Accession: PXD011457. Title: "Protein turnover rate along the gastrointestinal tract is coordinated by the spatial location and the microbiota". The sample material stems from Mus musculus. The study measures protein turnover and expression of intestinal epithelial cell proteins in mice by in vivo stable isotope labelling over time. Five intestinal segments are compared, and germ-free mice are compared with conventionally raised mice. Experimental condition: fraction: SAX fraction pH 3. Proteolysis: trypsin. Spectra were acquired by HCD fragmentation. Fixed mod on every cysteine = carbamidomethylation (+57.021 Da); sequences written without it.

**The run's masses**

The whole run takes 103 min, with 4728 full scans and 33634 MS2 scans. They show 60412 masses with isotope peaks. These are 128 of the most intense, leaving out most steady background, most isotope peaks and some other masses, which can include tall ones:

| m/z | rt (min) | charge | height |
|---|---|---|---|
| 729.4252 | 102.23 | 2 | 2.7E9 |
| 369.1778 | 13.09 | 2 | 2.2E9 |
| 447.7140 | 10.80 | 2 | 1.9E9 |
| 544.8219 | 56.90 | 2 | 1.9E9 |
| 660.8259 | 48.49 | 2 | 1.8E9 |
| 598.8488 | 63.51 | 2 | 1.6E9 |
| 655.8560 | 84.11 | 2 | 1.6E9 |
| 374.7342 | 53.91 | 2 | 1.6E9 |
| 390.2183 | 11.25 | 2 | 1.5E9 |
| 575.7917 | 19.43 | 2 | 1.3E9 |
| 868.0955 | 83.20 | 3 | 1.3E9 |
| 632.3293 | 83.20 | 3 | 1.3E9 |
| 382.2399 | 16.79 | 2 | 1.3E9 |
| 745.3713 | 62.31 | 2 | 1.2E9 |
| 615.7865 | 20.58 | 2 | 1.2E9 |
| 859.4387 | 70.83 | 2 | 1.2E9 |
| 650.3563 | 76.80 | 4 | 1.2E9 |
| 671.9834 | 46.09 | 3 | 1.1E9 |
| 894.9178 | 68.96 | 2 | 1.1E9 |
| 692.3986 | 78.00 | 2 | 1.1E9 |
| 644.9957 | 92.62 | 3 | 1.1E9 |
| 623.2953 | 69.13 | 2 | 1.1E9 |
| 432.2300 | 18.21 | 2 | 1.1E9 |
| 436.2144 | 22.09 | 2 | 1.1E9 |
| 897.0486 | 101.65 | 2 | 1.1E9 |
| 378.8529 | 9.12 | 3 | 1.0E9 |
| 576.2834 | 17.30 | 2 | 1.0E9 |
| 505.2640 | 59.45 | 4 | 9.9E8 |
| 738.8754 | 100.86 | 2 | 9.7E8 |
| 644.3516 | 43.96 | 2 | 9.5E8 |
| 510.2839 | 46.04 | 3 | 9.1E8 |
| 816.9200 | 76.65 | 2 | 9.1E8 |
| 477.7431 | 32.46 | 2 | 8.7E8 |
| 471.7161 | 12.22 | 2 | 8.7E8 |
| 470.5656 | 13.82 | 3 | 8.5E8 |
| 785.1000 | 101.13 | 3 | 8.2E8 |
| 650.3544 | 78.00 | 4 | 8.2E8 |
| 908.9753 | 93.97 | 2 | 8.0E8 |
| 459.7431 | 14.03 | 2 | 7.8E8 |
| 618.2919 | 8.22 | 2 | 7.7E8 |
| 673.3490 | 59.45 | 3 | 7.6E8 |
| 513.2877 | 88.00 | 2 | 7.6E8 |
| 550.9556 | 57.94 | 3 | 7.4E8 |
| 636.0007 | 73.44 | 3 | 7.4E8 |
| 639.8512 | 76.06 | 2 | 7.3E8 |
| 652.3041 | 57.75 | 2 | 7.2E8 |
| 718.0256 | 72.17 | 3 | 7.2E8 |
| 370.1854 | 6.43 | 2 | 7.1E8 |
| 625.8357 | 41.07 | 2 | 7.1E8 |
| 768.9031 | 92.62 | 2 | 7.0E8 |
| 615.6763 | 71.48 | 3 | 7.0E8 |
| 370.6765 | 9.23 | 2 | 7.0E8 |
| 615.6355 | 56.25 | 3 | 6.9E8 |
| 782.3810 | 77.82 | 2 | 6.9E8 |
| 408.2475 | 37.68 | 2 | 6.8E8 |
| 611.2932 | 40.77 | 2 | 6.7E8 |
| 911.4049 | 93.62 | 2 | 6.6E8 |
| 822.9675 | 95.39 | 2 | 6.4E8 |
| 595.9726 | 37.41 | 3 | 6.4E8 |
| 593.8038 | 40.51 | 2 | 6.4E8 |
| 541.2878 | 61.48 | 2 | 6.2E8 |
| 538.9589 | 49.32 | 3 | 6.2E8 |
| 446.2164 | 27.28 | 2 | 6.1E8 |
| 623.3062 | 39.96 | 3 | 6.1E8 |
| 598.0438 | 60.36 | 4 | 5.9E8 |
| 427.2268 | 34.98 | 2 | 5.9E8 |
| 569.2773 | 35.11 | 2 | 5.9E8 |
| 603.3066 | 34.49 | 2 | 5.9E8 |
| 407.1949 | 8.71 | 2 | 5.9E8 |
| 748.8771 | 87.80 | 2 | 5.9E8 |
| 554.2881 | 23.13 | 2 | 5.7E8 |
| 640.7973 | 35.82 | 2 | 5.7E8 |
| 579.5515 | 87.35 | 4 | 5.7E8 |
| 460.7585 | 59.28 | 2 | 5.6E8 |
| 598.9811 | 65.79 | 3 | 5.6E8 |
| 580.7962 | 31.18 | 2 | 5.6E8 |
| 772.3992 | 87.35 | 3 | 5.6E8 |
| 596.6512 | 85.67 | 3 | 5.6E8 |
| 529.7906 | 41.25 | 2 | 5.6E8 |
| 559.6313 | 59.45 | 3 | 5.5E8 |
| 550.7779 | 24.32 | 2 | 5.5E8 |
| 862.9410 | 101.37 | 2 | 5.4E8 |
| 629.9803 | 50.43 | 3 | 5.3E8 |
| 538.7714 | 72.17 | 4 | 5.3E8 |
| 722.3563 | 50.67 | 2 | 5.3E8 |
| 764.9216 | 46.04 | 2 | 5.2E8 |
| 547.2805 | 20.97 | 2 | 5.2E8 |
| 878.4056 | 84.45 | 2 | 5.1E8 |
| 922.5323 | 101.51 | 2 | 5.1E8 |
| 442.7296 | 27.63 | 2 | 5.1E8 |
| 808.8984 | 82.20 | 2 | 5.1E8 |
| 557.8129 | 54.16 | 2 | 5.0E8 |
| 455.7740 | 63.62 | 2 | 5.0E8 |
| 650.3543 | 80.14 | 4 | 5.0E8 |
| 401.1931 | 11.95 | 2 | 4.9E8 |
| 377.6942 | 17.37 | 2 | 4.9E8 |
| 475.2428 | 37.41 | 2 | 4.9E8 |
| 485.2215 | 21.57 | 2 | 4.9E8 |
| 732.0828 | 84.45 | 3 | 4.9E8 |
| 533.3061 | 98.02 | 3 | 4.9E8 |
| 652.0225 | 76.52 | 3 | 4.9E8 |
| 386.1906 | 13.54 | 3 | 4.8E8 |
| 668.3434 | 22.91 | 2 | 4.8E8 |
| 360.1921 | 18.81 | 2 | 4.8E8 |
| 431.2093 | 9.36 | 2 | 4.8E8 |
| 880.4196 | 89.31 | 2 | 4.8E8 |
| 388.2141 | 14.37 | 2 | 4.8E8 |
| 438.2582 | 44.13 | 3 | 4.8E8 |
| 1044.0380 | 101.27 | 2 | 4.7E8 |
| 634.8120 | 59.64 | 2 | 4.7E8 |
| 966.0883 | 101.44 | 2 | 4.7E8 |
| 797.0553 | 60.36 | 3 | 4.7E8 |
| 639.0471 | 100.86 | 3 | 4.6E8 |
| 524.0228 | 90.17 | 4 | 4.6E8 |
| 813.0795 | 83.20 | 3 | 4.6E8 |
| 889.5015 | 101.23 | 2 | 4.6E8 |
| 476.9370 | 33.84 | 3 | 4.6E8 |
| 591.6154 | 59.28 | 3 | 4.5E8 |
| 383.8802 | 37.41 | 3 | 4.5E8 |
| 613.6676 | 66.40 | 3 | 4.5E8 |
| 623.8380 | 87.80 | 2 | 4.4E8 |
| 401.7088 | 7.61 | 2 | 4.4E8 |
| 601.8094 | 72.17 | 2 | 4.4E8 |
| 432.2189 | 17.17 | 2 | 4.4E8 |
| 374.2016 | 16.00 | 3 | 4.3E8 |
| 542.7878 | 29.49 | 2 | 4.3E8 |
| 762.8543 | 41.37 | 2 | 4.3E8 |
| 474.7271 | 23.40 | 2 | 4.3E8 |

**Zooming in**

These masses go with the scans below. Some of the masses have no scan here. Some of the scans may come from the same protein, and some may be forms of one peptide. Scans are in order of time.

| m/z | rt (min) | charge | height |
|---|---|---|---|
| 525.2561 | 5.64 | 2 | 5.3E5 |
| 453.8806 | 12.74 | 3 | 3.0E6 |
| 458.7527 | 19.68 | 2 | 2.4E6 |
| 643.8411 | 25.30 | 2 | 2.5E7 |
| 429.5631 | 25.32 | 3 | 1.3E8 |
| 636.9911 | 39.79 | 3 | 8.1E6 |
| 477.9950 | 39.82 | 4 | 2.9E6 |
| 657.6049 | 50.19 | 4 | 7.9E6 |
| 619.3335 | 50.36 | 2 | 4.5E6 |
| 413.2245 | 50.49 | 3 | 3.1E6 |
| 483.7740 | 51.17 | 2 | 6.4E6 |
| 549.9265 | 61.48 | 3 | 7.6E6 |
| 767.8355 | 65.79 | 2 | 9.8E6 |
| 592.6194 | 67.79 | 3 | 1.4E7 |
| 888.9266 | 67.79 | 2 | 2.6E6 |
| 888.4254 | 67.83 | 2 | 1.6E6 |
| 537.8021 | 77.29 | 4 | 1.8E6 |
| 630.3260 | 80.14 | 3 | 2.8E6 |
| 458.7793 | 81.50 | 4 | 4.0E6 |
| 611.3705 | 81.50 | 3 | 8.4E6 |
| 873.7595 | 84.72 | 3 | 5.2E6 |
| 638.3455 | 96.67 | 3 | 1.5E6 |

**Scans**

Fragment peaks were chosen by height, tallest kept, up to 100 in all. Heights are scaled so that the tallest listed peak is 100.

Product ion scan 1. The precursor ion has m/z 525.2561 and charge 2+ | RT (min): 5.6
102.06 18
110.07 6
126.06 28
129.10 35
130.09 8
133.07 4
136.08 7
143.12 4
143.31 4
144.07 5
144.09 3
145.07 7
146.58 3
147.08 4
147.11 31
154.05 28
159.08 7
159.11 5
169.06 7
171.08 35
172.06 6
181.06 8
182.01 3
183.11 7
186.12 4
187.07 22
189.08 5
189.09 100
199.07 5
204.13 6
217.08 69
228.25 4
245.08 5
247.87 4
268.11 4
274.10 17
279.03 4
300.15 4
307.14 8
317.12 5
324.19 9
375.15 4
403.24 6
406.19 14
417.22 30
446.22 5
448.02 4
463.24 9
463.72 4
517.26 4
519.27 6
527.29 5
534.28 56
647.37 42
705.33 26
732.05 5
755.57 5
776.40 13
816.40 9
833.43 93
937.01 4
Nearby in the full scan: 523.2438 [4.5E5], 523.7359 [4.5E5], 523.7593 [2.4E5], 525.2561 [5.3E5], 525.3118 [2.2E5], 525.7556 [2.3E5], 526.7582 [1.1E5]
Labelled peaks: 147.11 = y1 +K; 307.14 = y2 +C; 463.24 = y3 +R; 534.28 = y4 +A; 647.37 = y5 +I; 324.19 = y5++; 776.40 = y6 +E; 833.43 = y7 +G; 417.22 = y7++; 217.08 = b2 +SE; 274.10 = b3 +G; 129.10 = y1-H2O; 130.09 = y1-NH3; 446.22 = y3-NH3; 517.26 = y4-NH3; 816.40 = y7-NH3; 199.07 = b2-H2O; 189.09 = a2; 159.08 = int EG-CO; 169.06 = int EG-H2O; 187.07 = int EG; 300.15 = int GEI; 102.06 = imm(E)
Proposed peptides: {"SEGEIARCK": 0.99}

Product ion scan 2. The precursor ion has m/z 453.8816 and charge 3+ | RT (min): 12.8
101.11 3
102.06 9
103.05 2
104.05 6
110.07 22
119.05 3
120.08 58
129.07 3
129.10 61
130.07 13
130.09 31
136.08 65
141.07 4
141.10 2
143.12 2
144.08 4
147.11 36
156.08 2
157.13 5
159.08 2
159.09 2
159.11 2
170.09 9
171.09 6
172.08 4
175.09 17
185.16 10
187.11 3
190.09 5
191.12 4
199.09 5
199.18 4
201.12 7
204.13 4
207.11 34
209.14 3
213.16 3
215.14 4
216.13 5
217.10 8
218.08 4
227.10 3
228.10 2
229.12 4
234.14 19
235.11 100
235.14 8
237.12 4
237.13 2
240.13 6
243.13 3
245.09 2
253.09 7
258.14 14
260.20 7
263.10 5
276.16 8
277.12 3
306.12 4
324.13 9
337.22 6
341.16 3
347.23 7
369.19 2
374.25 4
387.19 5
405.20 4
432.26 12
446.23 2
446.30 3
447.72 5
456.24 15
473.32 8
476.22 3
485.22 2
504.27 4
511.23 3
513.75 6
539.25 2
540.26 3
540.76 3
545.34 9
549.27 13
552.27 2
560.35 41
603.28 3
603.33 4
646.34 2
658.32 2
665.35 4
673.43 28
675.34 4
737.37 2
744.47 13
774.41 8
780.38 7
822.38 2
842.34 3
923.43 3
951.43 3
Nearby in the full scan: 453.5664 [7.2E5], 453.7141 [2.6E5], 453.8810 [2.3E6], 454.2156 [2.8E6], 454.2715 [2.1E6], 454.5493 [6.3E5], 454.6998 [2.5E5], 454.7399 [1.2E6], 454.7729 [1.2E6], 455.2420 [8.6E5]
Labelled peaks: 147.11 = y1 +K; 276.16 = y2 +E; 675.34 = y5 +REN; 774.41 = y6 +V; 456.24 = y7++ +H; 513.75 = y8++ +D; 549.27 = y9++ +A; 263.10 = b2 +DF; 129.10 = y1-H2O; 130.09 = y1-NH3; 258.14 = y2-H2O; 658.32 = y5-NH3; 447.72 = y7-NH3++; 540.26 = y9-H2O++; 540.76 = y9-NH3++; 245.09 = b2-H2O; 235.11 = a2; 324.13 = int ADH; 101.11 = imm(K); 102.06 = imm(E); 110.07 = imm(H); 120.08 = imm(F)
Proposed peptides: {"DFADHVRENEK": 0.99}
Apparently also in the isolation window: YAISVARK, 2+, precursor 454.27. Ions: 374.25 = y3; 473.32 = y4; 560.35 = y5; 673.43 = y6; 744.47 = y7

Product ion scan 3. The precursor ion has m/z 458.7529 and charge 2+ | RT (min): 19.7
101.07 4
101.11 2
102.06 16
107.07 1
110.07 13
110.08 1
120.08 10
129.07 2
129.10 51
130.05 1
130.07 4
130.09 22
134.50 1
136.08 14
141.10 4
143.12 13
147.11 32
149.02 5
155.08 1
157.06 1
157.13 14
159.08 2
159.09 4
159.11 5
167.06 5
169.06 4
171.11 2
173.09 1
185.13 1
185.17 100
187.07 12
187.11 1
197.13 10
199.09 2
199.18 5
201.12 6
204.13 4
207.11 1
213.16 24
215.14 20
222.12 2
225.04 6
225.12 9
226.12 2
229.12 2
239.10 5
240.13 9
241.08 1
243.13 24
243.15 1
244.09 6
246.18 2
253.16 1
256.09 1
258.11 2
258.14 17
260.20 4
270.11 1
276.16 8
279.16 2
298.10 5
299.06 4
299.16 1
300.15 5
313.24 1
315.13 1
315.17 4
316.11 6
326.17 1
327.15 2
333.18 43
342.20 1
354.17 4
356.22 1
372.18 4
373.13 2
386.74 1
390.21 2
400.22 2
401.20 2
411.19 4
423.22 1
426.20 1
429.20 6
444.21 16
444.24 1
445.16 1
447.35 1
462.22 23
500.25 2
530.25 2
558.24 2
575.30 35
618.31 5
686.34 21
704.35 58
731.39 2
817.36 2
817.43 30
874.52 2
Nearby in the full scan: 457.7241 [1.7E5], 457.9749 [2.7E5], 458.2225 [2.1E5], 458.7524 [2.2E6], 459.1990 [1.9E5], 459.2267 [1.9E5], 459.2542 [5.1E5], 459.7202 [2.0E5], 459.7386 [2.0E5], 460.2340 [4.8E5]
Labelled peaks: 147.11 = y1 +K; 276.16 = y2 +E; 333.18 = y3 +G; 462.22 = y4 +E; 575.30 = y5 +L; 704.35 = y6 +E; 817.43 = y7 +L; 213.16 = b2 +VL; 342.20 = b3 +E; 129.10 = y1-H2O; 130.09 = y1-NH3; 258.14 = y2-H2O; 315.17 = y3-H2O; 444.21 = y4-H2O; 686.34 = y6-H2O; 400.22 = y7-H2O++; 185.17 = a2; 159.08 = int EG-CO; 169.06 = int EG-H2O; 187.07 = int EG; 215.14 = int LE-CO; 225.12 = int LE-H2O; 243.13 = int LE; 298.10 = int EGE-H2O; 300.15 = int LEG; 316.11 = int EGE; 354.17 = int ELE-H2O; 356.22 = int LEL; 372.18 = int ELE; 429.20 = int ELEG; 101.11 = imm(K); 102.06 = imm(E)
Proposed peptides: {"VLELEGEK": 0.99}

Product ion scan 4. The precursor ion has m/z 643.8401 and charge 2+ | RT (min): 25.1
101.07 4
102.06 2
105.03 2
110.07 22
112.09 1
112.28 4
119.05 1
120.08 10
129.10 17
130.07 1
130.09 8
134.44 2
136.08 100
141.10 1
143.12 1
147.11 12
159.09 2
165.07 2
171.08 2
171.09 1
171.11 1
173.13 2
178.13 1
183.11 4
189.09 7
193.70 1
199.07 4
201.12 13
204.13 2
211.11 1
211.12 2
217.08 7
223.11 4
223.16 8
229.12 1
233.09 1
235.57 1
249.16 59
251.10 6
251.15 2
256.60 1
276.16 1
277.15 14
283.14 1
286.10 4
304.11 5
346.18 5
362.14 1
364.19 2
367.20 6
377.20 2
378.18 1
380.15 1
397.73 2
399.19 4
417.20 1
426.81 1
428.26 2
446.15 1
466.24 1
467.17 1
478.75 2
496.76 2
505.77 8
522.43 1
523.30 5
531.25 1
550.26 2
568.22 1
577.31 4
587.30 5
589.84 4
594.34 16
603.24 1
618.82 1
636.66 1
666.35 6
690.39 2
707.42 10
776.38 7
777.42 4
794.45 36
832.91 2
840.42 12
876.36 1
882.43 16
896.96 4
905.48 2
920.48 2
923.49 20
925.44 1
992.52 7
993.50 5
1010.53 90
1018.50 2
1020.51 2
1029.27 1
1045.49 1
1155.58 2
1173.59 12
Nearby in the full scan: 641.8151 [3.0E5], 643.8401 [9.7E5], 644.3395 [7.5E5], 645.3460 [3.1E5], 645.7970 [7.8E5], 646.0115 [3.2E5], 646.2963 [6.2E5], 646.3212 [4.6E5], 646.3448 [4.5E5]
Labelled peaks: 147.11 = y1 +K; 204.13 = y2 +G; 367.20 = y3 +Y; 523.30 = y4 +R; 594.34 = y5 +A; 707.42 = y6 +L; 794.45 = y7 +S; 397.73 = y7++; 923.49 = y8 +E; 1010.53 = y9 +S; 505.77 = y9++; 1173.59 = y10 +Y; 587.30 = y10++; 277.15 = b2 +LY; 364.19 = b3 +S; 920.48 = b8; 129.10 = y1-H2O; 130.09 = y1-NH3; 577.31 = y5-NH3; 690.39 = y6-NH3; 777.42 = y7-NH3; 905.48 = y8-H2O; 992.52 = y9-H2O; 993.50 = y9-NH3; 496.76 = y9-H2O++; 1155.58 = y10-H2O; 346.18 = b3-H2O; 249.16 = a2; 173.13 = int SL-CO; 183.11 = int SL-H2O; 189.09 = int SE-CO; 199.07 = int SE-H2O; 201.12 = int SL; 217.08 = int SE; 223.11 = int YS-CO; 233.09 = int YS-H2O; 251.10 = int YS; 286.10 = int SES-H2O; 304.11 = int SES; 362.14 = int YSE-H2O; 380.15 = int YSE; 417.20 = int SESL; 428.26 = int SLAR; 467.17 = int YSES; 102.06 = imm(E); 112.09 = imm(R-NH3); 136.08 = imm(Y)
Proposed peptides: {"LYSESLARYGK": 0.99}

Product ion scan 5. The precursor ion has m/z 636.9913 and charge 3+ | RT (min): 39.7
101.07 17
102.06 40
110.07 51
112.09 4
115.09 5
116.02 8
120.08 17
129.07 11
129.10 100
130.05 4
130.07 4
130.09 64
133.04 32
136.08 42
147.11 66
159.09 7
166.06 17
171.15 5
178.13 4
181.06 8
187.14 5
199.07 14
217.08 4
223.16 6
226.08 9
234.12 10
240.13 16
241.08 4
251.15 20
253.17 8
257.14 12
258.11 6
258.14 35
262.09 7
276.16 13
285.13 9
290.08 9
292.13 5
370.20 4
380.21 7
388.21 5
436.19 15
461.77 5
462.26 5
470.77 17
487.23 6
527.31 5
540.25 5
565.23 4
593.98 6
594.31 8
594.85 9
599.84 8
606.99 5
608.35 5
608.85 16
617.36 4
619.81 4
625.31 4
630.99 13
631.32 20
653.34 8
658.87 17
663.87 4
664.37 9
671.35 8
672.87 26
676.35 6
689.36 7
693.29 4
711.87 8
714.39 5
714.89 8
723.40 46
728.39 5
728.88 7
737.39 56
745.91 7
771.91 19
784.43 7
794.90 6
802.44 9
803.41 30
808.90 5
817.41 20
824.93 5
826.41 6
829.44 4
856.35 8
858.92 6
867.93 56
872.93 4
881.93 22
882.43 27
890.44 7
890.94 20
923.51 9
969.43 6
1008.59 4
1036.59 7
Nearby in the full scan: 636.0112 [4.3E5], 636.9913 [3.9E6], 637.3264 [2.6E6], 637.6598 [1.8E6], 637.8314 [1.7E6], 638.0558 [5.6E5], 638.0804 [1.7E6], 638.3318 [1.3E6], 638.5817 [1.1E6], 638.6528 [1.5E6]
Labelled peaks: 147.11 = y1 +K; 276.16 = y2 +E; 436.19 = y3 +C; 565.23 = y4 +E; 693.29 = y5 +Q; 856.35 = y6 +Y; 969.43 = y7 +L; 619.81 = y9++ +LR; 676.35 = y10++ +L; 711.87 = y11++ +A; 593.98 = y14+++ +NSR; 487.23 = b4; 671.35 = b6 +AL; 784.43 = b7 +L; 470.77 = b8++ +R; 527.31 = b9++ +L; 608.85 = b10++ +Y; 672.87 = b11++ +Q; 737.39 = b12++ +E; 817.41 = b13++ +C; 881.93 = b14++ +E; 129.10 = y1-H2O; 130.09 = y1-NH3; 258.14 = y2-H2O; 824.93 = y13-NH3++; 226.08 = b2-H2O; 540.25 = b5-H2O; 653.34 = b6-H2O; 923.51 = b8-NH3; 461.77 = b8-H2O++; 462.26 = b8-NH3++; 1036.59 = b9-NH3; 599.84 = b10-H2O++; 663.87 = b11-H2O++; 664.37 = b11-NH3++; 728.39 = b12-H2O++; 728.88 = b12-NH3++; 808.90 = b13-NH3++; 872.93 = b14-H2O++; 102.06 = a1; 630.99 = p-H2O+++; 631.32 = p-NH3+++; 258.11 = int QE; 262.09 = int EC-CO; 290.08 = int EC; 292.13 = int YQ; 101.07 = imm(Q); 112.09 = imm(R-NH3); 133.04 = imm(C(cam)); 136.08 = imm(Y); 594.31 = y14+++ isotope; 882.43 = b14++ isotope
Proposed peptides: {"ENSRALLRLYQECEK": 0.99}

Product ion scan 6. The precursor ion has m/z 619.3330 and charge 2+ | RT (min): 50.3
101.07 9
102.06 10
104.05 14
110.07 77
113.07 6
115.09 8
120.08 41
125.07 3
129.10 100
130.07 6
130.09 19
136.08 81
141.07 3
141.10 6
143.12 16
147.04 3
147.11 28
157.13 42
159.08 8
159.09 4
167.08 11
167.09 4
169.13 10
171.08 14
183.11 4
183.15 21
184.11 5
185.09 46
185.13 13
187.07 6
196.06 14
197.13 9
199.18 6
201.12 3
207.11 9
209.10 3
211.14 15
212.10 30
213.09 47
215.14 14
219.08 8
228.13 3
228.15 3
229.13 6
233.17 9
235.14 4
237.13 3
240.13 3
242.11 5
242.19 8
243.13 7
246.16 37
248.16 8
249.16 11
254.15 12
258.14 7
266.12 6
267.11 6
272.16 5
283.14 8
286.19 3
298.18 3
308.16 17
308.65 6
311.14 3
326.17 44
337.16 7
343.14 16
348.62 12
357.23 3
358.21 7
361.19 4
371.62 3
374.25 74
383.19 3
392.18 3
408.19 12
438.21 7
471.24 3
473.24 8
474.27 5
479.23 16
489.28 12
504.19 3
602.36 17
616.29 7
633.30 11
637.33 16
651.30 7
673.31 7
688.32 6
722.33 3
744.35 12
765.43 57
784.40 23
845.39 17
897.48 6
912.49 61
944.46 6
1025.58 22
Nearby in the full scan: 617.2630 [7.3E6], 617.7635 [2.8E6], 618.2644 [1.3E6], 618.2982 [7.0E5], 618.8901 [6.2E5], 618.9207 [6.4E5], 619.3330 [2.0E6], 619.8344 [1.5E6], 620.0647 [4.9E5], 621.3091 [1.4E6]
Labelled peaks: 147.11 = y1 +K; 374.25 = y3 +AR; 489.28 = y4 +D; 602.36 = y5 +L; 765.43 = y6 +Y; 912.49 = y7 +F; 1025.58 = y8 +L; 213.09 = b2 +DP; 326.17 = b3 +L; 473.24 = b4 +F; 129.10 = y1-H2O; 130.09 = y1-NH3; 286.19 = y2-NH3; 357.23 = y3-NH3; 308.16 = b3-H2O; 185.09 = a2; 298.18 = a3; 358.21 = int PLF; 392.18 = int YLD; 120.08 = imm(F); 136.08 = imm(Y)
Proposed peptides: {"DPLFYLDARK": 0.99}

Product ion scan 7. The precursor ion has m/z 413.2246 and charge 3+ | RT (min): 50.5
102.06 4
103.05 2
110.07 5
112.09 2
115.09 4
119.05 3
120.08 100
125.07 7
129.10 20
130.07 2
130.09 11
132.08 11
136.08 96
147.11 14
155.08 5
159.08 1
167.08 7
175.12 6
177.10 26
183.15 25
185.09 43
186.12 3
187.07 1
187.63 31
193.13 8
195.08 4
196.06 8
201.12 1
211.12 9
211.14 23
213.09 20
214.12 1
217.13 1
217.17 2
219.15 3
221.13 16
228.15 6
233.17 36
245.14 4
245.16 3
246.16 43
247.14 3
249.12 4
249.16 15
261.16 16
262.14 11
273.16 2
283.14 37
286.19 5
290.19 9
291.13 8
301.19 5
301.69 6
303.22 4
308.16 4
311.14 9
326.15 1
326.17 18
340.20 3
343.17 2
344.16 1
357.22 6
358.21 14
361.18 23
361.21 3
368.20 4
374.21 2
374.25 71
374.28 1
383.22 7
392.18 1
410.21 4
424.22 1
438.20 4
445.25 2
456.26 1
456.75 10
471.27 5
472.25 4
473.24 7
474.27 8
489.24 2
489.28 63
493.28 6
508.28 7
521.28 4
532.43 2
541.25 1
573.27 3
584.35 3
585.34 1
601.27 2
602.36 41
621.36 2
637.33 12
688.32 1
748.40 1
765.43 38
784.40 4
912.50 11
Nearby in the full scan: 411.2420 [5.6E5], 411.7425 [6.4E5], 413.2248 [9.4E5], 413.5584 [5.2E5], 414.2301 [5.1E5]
The same neutral mass as scan 6, in a different charge state and at about the same time. Shared peaks include that scan's b3, b4, y1, y3, y4, y5, y6 and y7.
Labelled peaks: 147.11 = y1 +K; 303.22 = y2 +R; 374.25 = y3 +A; 187.63 = y3++; 489.28 = y4 +D; 245.14 = y4++; 602.36 = y5 +L; 301.69 = y5++; 765.43 = y6 +Y; 383.22 = y6++; 912.50 = y7 +F; 456.75 = y7++; 213.09 = b2 +DP; 326.17 = b3 +L; 473.24 = b4 +F; 129.10 = y1-H2O; 130.09 = y1-NH3; 286.19 = y2-NH3; 357.22 = y3-NH3; 471.27 = y4-H2O; 472.25 = y4-NH3; 584.35 = y5-H2O; 585.34 = y5-NH3; 748.40 = y6-NH3; 374.21 = y6-H2O++; 195.08 = b2-H2O; 308.16 = b3-H2O; 185.09 = a2; 445.25 = a4; 159.08 = int DA-CO; 183.15 = int PL-CO; 187.07 = int DA; 211.14 = int PL; 228.15 = int AR; 233.17 = int LF-CO; 261.16 = int LF; 283.14 = int FY-CO; 311.14 = int FY; 343.17 = int DAR; 358.21 = int PLF; 392.18 = int YLD; 424.22 = int LFY; 456.26 = int LDAR; 521.28 = int PLFY; 112.09 = imm(R-NH3); 120.08 = imm(F); 136.08 = imm(Y)
Proposed peptides: {"DPLFYLDARK": 0.99}

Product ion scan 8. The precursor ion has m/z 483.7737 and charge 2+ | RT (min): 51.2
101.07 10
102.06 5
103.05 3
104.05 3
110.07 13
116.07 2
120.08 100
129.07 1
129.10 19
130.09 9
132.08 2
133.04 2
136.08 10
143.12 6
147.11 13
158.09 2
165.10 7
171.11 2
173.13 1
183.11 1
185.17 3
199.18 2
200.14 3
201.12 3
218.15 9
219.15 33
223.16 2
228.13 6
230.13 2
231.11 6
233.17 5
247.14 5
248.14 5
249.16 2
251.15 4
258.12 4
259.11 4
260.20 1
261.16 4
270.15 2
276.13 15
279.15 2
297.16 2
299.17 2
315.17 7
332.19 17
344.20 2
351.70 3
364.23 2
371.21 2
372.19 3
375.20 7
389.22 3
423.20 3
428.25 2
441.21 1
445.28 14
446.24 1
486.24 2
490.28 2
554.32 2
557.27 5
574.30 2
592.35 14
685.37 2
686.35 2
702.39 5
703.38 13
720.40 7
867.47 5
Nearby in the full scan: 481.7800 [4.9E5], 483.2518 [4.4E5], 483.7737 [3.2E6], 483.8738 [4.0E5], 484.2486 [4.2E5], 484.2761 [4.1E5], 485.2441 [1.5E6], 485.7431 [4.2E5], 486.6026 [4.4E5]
Labelled peaks: 147.11 = y1 +K; 218.15 = y2 +A; 332.19 = y3 +N; 445.28 = y4 +L; 592.35 = y5 +F; 720.40 = y6 +Q; 867.47 = y7 +F; 247.14 = b2 +VF; 375.20 = b3 +Q; 129.10 = y1-H2O; 130.09 = y1-NH3; 200.14 = y2-H2O; 201.12 = y2-NH3; 315.17 = y3-NH3; 428.25 = y4-NH3; 703.38 = y6-NH3; 219.15 = a2; 228.13 = int LN; 233.17 = int FL-CO; 248.14 = int FQ-CO; 261.16 = int FL; 276.13 = int FQ; 299.17 = int LNA; 389.22 = int QFL; 423.20 = int FQF; 446.24 = int FLNA; 101.07 = imm(Q); 120.08 = imm(F)
Proposed peptides: {"VFQFLNAK": 0.99}

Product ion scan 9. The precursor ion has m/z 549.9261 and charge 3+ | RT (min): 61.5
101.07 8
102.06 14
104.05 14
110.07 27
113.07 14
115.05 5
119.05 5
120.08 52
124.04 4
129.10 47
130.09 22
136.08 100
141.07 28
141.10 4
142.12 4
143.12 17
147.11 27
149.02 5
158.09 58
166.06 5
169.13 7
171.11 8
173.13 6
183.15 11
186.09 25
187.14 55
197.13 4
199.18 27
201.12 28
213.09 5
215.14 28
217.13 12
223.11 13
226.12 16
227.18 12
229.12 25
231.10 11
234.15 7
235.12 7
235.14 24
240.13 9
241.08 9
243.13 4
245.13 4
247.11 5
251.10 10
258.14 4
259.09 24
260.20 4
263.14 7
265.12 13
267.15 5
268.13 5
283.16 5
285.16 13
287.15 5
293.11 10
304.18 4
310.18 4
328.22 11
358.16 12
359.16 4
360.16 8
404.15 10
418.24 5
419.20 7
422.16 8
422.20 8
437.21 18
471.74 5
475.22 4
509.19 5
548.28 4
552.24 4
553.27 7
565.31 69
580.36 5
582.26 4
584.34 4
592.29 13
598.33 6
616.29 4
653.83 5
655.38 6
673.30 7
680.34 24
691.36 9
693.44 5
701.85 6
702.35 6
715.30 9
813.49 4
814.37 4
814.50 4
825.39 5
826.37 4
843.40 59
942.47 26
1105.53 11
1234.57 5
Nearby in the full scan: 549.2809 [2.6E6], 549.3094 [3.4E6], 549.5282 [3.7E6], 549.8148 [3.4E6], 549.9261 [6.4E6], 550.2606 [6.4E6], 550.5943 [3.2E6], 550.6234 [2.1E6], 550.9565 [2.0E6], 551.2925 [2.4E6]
Labelled peaks: 147.11 = y1 +K; 418.24 = y3 +RD; 565.31 = y4 +F; 283.16 = y4++; 680.34 = y5 +D; 843.40 = y6 +Y; 422.20 = y6++; 942.47 = y7 +V; 471.74 = y7++; 1105.53 = y8 +Y; 553.27 = y8++; 1234.57 = y9 +E; 186.09 = b2 +NA; 285.16 = b3 +V; 129.10 = y1-H2O; 130.09 = y1-NH3; 548.28 = y4-NH3; 825.39 = y6-H2O; 826.37 = y6-NH3; 673.30 = y10-H2O++; 267.15 = b3-H2O; 268.13 = b3-NH3; 158.09 = a2; 143.12 = int AV-CO; 171.11 = int AV; 201.12 = int VE-CO; 229.12 = int VE; 231.10 = int EE-CO; 235.14 = int YV-CO; 241.08 = int EE-H2O; 259.09 = int EE; 263.14 = int YV; 265.12 = int EY-CO; 293.11 = int EY; 304.18 = int FR; 358.16 = int VEE; 404.15 = int EEY-H2O; 419.20 = int DFR; 422.16 = int EEY; 582.26 = int YDFR; 102.06 = imm(E); 120.08 = imm(F); 136.08 = imm(Y)
Proposed peptides: {"NAVEEYVYDFRDK": 0.99}

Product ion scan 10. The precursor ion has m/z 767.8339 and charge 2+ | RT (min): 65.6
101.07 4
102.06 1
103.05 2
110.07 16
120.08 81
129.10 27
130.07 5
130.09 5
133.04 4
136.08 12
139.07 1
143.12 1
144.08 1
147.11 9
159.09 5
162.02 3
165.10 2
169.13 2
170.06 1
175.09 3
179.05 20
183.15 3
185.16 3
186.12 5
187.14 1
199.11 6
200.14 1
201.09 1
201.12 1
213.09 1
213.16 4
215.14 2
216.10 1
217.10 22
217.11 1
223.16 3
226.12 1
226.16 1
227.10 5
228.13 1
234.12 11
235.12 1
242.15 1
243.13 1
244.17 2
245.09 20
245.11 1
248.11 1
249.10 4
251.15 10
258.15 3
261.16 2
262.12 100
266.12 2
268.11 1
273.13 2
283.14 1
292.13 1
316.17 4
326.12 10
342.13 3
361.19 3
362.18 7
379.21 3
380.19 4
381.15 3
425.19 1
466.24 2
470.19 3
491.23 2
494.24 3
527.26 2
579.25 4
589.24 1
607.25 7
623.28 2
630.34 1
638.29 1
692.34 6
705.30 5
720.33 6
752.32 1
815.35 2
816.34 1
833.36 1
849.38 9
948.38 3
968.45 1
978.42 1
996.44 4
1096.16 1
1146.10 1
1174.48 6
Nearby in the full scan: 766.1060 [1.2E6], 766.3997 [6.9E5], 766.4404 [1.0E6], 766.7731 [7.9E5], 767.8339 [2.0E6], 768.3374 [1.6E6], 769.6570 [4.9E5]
Labelled peaks: 179.05 = y1 +C; 326.12 = y2 +F; 705.30 = y5 +HLE; 833.36 = y6 +Q; 948.38 = y7 +D; 1174.48 = y9 +PE; 262.12 = b2 +FN; 361.19 = b3 +V; 815.35 = y6-H2O; 816.34 = y6-NH3; 245.09 = b2-NH3; 234.12 = a2; 199.11 = int PE-CO; 215.14 = int LE-CO; 223.16 = int HL-CO; 227.10 = int PE; 243.13 = int LE; 251.15 = int HL; 266.12 = int QH; 342.13 = int PED; 362.18 = int HLE-H2O; 379.21 = int QHL; 380.19 = int HLE; 381.15 = int DQH; 470.19 = int PEDQ; 494.24 = int DQHL; 527.26 = int HLEF; 607.25 = int PEDQH; 720.33 = int PEDQHL; 101.07 = imm(Q); 102.06 = imm(E); 110.07 = imm(H); 120.08 = imm(F); 133.04 = imm(C(cam))
Proposed peptides: {"FNVPEDQHLEFC": 0.99}

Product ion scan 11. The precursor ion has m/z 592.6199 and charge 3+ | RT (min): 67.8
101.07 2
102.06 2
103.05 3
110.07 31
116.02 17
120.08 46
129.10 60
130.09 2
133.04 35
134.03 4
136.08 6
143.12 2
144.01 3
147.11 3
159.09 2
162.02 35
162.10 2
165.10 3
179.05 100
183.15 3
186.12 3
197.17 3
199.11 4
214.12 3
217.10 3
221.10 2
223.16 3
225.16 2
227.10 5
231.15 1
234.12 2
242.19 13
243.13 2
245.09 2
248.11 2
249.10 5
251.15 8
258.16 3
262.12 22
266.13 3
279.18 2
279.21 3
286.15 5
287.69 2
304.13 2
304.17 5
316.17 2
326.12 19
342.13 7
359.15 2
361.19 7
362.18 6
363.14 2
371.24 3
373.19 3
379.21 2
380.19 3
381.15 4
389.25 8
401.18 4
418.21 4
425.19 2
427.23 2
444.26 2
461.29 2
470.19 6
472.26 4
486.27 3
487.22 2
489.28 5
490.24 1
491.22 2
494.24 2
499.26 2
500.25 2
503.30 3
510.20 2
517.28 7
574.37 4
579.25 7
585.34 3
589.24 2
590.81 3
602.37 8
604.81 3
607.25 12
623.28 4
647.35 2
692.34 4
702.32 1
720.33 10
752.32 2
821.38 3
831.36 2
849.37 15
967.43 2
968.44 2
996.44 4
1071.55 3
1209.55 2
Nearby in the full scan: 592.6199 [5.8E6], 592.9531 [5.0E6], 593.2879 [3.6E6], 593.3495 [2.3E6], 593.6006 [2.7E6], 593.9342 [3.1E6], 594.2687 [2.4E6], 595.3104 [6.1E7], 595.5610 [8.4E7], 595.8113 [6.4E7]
Against scan 10, this peptide measures about 241.18 Da heavier. Recurring here: that scan's y1 and y2. Moved by the same mass: scan 10's b2 to 503.30 (b4 here), b3 to 602.37 (b5 here).
Labelled peaks: 179.05 = y1 +C; 326.12 = y2 +F; 242.19 = b2 +LK; 389.25 = b3 +F; 503.30 = b4 +N; 602.37 = b5 +V; 1071.55 = b9; 604.81 = b10++ +H; 225.16 = b2-NH3; 371.24 = b3-H2O; 186.12 = b3-H2O++; 486.27 = b4-NH3; 585.34 = b5-NH3; 574.37 = a5; 342.13 = int PED; 361.19 = int FNV; 362.18 = int HLE-H2O; 379.21 = int QHL; 380.19 = int HLE; 381.15 = int DQH; 470.19 = int PEDQ; 489.28 = int KFNV; 494.24 = int DQHL; 510.20 = int EDQH; 607.25 = int PEDQH; 720.33 = int PEDQHL; 101.07 = imm(Q); 102.06 = imm(E); 110.07 = imm(H); 120.08 = imm(F); 133.04 = imm(C(cam))
Proposed peptides: {"LKFNVPEDQHLEFC": 0.99}

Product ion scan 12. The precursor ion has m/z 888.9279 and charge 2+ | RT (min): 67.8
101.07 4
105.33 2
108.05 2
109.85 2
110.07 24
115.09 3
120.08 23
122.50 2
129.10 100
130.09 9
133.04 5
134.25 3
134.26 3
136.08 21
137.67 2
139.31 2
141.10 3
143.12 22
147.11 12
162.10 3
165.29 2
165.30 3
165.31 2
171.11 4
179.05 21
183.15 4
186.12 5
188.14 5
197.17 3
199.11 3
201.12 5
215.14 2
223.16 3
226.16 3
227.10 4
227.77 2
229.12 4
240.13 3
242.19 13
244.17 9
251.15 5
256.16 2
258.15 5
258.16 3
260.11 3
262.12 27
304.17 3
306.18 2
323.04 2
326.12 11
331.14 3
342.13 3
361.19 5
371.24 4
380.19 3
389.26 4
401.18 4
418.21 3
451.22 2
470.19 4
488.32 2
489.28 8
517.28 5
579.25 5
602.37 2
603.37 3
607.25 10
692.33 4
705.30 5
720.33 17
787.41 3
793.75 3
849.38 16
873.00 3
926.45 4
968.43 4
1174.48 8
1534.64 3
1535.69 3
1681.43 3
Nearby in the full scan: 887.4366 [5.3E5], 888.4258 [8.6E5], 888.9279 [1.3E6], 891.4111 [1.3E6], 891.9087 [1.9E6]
Labelled peaks: 179.05 = y1 +C; 326.12 = y2 +F; 705.30 = y5 +HLE; 1174.48 = y9; 242.19 = b2 +LK; 389.26 = b3 +F; 602.37 = b5 +NV; 371.24 = b3-H2O; 926.45 = b8-NH3; 342.13 = int PED; 361.19 = int FNV; 380.19 = int HLE; 470.19 = int PEDQ; 489.28 = int KFNV; 607.25 = int PEDQH; 720.33 = int PEDQHL; 101.07 = imm(Q); 110.07 = imm(H); 120.08 = imm(F); 133.04 = imm(C(cam)); 603.37 = b5 isotope
Proposed peptides: {"LKFNVPEDQHLEFC selected as M+1": 0.70}

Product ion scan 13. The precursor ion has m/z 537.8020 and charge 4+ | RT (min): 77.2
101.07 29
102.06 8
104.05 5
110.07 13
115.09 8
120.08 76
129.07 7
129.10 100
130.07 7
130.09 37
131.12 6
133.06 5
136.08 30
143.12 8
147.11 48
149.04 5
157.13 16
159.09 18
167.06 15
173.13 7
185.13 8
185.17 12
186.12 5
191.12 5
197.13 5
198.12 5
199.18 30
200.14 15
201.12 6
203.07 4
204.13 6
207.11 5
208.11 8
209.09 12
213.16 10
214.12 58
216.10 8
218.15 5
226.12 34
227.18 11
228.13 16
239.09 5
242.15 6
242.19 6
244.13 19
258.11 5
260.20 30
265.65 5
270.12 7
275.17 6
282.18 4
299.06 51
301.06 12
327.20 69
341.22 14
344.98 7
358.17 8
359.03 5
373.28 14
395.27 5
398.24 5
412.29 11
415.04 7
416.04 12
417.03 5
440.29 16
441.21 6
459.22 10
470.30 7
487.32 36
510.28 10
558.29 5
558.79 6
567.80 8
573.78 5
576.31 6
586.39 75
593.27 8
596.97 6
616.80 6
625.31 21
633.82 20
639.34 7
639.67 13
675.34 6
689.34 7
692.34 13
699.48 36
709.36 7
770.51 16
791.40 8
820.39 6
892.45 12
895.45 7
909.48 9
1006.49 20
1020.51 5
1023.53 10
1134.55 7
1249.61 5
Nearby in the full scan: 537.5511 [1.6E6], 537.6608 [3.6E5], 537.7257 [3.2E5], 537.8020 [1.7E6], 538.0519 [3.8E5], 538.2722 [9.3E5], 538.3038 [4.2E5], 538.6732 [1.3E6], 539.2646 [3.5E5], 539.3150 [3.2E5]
Labelled peaks: none made
Proposed peptides: no reliable match

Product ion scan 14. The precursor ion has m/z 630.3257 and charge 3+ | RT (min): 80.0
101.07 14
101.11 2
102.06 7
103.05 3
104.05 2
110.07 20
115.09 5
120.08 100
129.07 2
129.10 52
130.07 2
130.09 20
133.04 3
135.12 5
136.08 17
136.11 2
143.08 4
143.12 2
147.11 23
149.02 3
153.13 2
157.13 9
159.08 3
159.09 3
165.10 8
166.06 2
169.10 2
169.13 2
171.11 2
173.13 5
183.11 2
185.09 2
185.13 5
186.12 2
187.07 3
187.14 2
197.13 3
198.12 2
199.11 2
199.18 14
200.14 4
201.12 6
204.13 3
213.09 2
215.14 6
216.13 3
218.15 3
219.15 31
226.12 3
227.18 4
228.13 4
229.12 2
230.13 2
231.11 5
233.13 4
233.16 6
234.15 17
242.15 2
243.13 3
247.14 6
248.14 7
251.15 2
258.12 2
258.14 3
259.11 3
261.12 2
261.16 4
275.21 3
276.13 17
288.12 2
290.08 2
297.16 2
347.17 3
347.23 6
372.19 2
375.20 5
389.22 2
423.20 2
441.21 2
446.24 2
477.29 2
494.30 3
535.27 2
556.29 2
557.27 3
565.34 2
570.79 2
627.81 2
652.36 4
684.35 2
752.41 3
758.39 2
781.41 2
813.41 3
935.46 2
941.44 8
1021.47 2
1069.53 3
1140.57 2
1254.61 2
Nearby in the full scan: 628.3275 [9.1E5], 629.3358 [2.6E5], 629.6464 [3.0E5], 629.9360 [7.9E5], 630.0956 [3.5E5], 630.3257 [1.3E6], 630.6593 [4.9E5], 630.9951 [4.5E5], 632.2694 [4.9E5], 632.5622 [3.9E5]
Relative to scan 8, this peptide measures about 922.42 Da heavier. Recurring here: that scan's b2, b3 and y1. Shifted by that mass: that scan's y2 to 1140.57 (y10 here), y3 to 1254.61 (y11 here).
Labelled peaks: 147.11 = y1 +K; 234.15 = y2 +S; 347.23 = y3 +L; 494.30 = y4 +F; 565.34 = y5 +A; 652.36 = y6 +S; 781.41 = y7 +E; 941.44 = y8 +C; 1069.53 = y9 +K; 535.27 = y9++; 1140.57 = y10 +A; 570.79 = y10++; 1254.61 = y11 +N; 627.81 = y11++; 684.35 = y12++ +L; 247.14 = b2 +VF; 375.20 = b3 +Q; 129.10 = y1-H2O; 130.09 = y1-NH3; 216.13 = y2-H2O; 813.41 = y14-NH3++; 219.15 = a2; 159.08 = int SA; 173.13 = int LS-CO; 183.11 = int LS-H2O; 200.14 = int AK; 201.12 = int LS; 228.13 = int LN; 233.16 = int FL-CO; 248.14 = int FQ-CO; 261.16 = int FL; 276.13 = int FQ; 288.12 = int ESA; 290.08 = int CE; 389.22 = int QFL; 423.20 = int FQF; 446.24 = int FLNA; 101.07 = imm(Q); 101.11 = imm(K); 102.06 = imm(E); 120.08 = imm(F); 133.04 = imm(C(cam))
Proposed peptides: {"VFQFLNAKCESAFLSK": 0.99}

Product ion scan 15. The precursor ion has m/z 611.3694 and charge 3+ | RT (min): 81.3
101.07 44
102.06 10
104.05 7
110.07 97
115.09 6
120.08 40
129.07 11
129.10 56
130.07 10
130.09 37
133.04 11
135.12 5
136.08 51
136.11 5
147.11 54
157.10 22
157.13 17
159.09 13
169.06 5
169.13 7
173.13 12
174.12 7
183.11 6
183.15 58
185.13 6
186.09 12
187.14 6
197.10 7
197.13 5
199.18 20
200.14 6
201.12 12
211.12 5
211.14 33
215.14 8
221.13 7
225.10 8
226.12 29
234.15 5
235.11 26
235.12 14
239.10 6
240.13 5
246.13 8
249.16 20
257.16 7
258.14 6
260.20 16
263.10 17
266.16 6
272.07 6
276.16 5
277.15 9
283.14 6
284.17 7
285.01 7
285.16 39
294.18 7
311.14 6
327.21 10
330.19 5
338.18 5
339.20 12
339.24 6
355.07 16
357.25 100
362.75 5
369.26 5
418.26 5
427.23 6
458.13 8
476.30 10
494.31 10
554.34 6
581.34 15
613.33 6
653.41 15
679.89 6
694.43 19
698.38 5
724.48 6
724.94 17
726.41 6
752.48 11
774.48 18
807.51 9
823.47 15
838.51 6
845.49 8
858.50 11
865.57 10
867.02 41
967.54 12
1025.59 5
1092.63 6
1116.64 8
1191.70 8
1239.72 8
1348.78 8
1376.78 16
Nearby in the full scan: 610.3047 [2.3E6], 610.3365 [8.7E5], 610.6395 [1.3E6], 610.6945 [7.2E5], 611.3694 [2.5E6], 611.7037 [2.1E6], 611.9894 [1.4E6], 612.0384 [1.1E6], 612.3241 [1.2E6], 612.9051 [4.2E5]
Labelled peaks: 147.11 = y1 +K; 260.20 = y2 +I; 357.25 = y3 +P; 494.31 = y4 +H; 581.34 = y5 +S; 694.43 = y6 +L; 807.51 = y7 +I; 967.54 = y8 +C; 724.94 = y12++; 774.48 = y13++ +V; 838.51 = y14++ +Q; 867.02 = y15++ +G; 157.10 = b2 +VG; 285.16 = b3 +Q; 653.41 = b6 +VIR; 327.21 = b6++; 752.48 = b7 +V; 865.57 = b8 +I; 1025.59 = b9 +C; 130.09 = y1-NH3; 339.24 = y3-H2O; 476.30 = y4-H2O; 339.20 = y6-NH3++; 858.50 = y15-NH3++; 129.10 = a2; 257.16 = a3; 724.48 = a7; 173.13 = int LS-CO; 183.11 = int LS-H2O; 183.15 = int PI-CO; 186.09 = int GQ; 197.10 = int SH-CO; 201.12 = int LS; 211.14 = int PI; 225.10 = int SH; 235.12 = int HP; 338.18 = int LSH; 369.26 = int VIR; 101.07 = imm(Q); 110.07 = imm(H); 133.04 = imm(C(cam))
Proposed peptides: {"VGQVIRVICILSHPIK": 0.99}

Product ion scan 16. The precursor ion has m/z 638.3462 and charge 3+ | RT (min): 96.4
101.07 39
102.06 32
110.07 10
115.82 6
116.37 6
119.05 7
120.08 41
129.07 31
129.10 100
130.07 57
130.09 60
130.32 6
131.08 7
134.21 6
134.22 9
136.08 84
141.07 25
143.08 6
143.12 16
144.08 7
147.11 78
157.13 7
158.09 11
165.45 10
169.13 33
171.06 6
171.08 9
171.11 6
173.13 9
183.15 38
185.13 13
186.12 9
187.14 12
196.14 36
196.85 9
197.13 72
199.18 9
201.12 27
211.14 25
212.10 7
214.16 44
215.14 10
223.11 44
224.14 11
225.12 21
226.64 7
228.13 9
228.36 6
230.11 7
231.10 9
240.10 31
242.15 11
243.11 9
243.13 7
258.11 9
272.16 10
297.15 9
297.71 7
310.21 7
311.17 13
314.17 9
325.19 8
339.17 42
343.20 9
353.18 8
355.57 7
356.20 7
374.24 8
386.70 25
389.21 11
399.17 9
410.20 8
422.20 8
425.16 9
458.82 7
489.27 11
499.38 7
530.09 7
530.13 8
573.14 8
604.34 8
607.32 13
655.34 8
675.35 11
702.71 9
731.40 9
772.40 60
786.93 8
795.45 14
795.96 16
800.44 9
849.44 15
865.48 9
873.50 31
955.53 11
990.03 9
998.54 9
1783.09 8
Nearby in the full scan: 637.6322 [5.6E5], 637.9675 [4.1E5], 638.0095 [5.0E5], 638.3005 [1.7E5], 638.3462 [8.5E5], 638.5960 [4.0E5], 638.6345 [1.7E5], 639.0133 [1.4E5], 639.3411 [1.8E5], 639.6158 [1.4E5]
Labelled peaks: 147.11 = y1 +K; 374.24 = y4 +GGL; 489.27 = y5 +D; 675.35 = y6 +W; 772.40 = y7 +P; 386.70 = y7++; 272.16 = b3 +SAI; 343.20 = b4 +A; 129.10 = y1-H2O; 130.09 = y1-NH3; 141.07 = b2-H2O; 325.19 = b4-H2O; 131.08 = a2; 101.07 = imm(Q); 102.06 = imm(E)
Proposed peptides: {"SAIAVQGGLTELPWDGGLK selected as M+1": 0.90}

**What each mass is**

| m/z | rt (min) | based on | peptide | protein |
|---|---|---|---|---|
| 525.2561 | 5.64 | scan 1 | SEGEIARCK | Gdi2 |
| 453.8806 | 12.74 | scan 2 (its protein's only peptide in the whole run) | DFADHVRENEK | Ptprh (rests on one peptide) |
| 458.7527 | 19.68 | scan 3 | VLELEGEK | Cops2 |
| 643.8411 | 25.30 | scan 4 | LYSESLARYGK | Gdi2 (or a close relative) |
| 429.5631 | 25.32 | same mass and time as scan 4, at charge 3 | LYSESLARYGK | Gdi2 (or a close relative) |
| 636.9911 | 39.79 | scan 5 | ENSRALLRLYQECEK | Hspa4l |
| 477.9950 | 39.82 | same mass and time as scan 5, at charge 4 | ENSRALLRLYQECEK | Hspa4l |
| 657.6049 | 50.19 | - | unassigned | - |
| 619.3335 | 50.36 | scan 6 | DPLFYLDARK | Slc27a4 |
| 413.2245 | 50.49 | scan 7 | DPLFYLDARK | Slc27a4 |
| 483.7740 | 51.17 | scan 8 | VFQFLNAK | Rpl24 |
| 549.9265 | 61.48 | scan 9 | NAVEEYVYDFRDK | Hspa4l |
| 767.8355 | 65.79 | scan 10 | FNVPEDQHLEFC | Mogat2 |
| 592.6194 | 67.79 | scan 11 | LKFNVPEDQHLEFC | Mogat2 |
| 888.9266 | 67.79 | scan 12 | LKFNVPEDQHLEFC selected as M+1 (uncertain) | Mogat2, if the peptide is right |
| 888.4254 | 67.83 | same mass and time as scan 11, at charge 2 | LKFNVPEDQHLEFC | Mogat2 |
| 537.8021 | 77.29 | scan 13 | unassigned | - |
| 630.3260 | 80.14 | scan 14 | VFQFLNAKCESAFLSK | Rpl24 |
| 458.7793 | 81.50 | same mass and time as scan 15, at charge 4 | VGQVIRVICILSHPIK | Gdi2 |
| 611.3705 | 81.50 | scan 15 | VGQVIRVICILSHPIK | Gdi2 |
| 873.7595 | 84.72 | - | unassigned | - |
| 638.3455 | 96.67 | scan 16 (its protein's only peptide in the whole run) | SAIAVQGGLTELPWDGGLK selected as M+1 | Gpat3 (rests on one peptide) |

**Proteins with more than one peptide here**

- Scans 1, 4 and 15: 3 peptides of Rab GDP dissociation inhibitor beta (Gdi2, Q61598). These scans cover residues 211-221, 270-278 and 294-309 of its 445 residues. 1 of the peptides could also come from a close relative.
- Scans 5 and 9: 2 peptides of Heat shock 70 kDa protein 4L (Hspa4l, P48722). These scans cover residues 258-272 and 622-634 of its 838 residues.
- Scans 8 and 14: 2 peptides of Large ribosomal subunit protein eL24 (Rpl24, Q8BP67). These scans cover residues 28-43 of its 157 residues.
- Scans 10 and 11: 2 peptides of 2-acylglycerol O-acyltransferase 2 (Mogat2, Q80W94). These scans cover residues 321-334 of its 334 residues. Scan 12 may belong here too.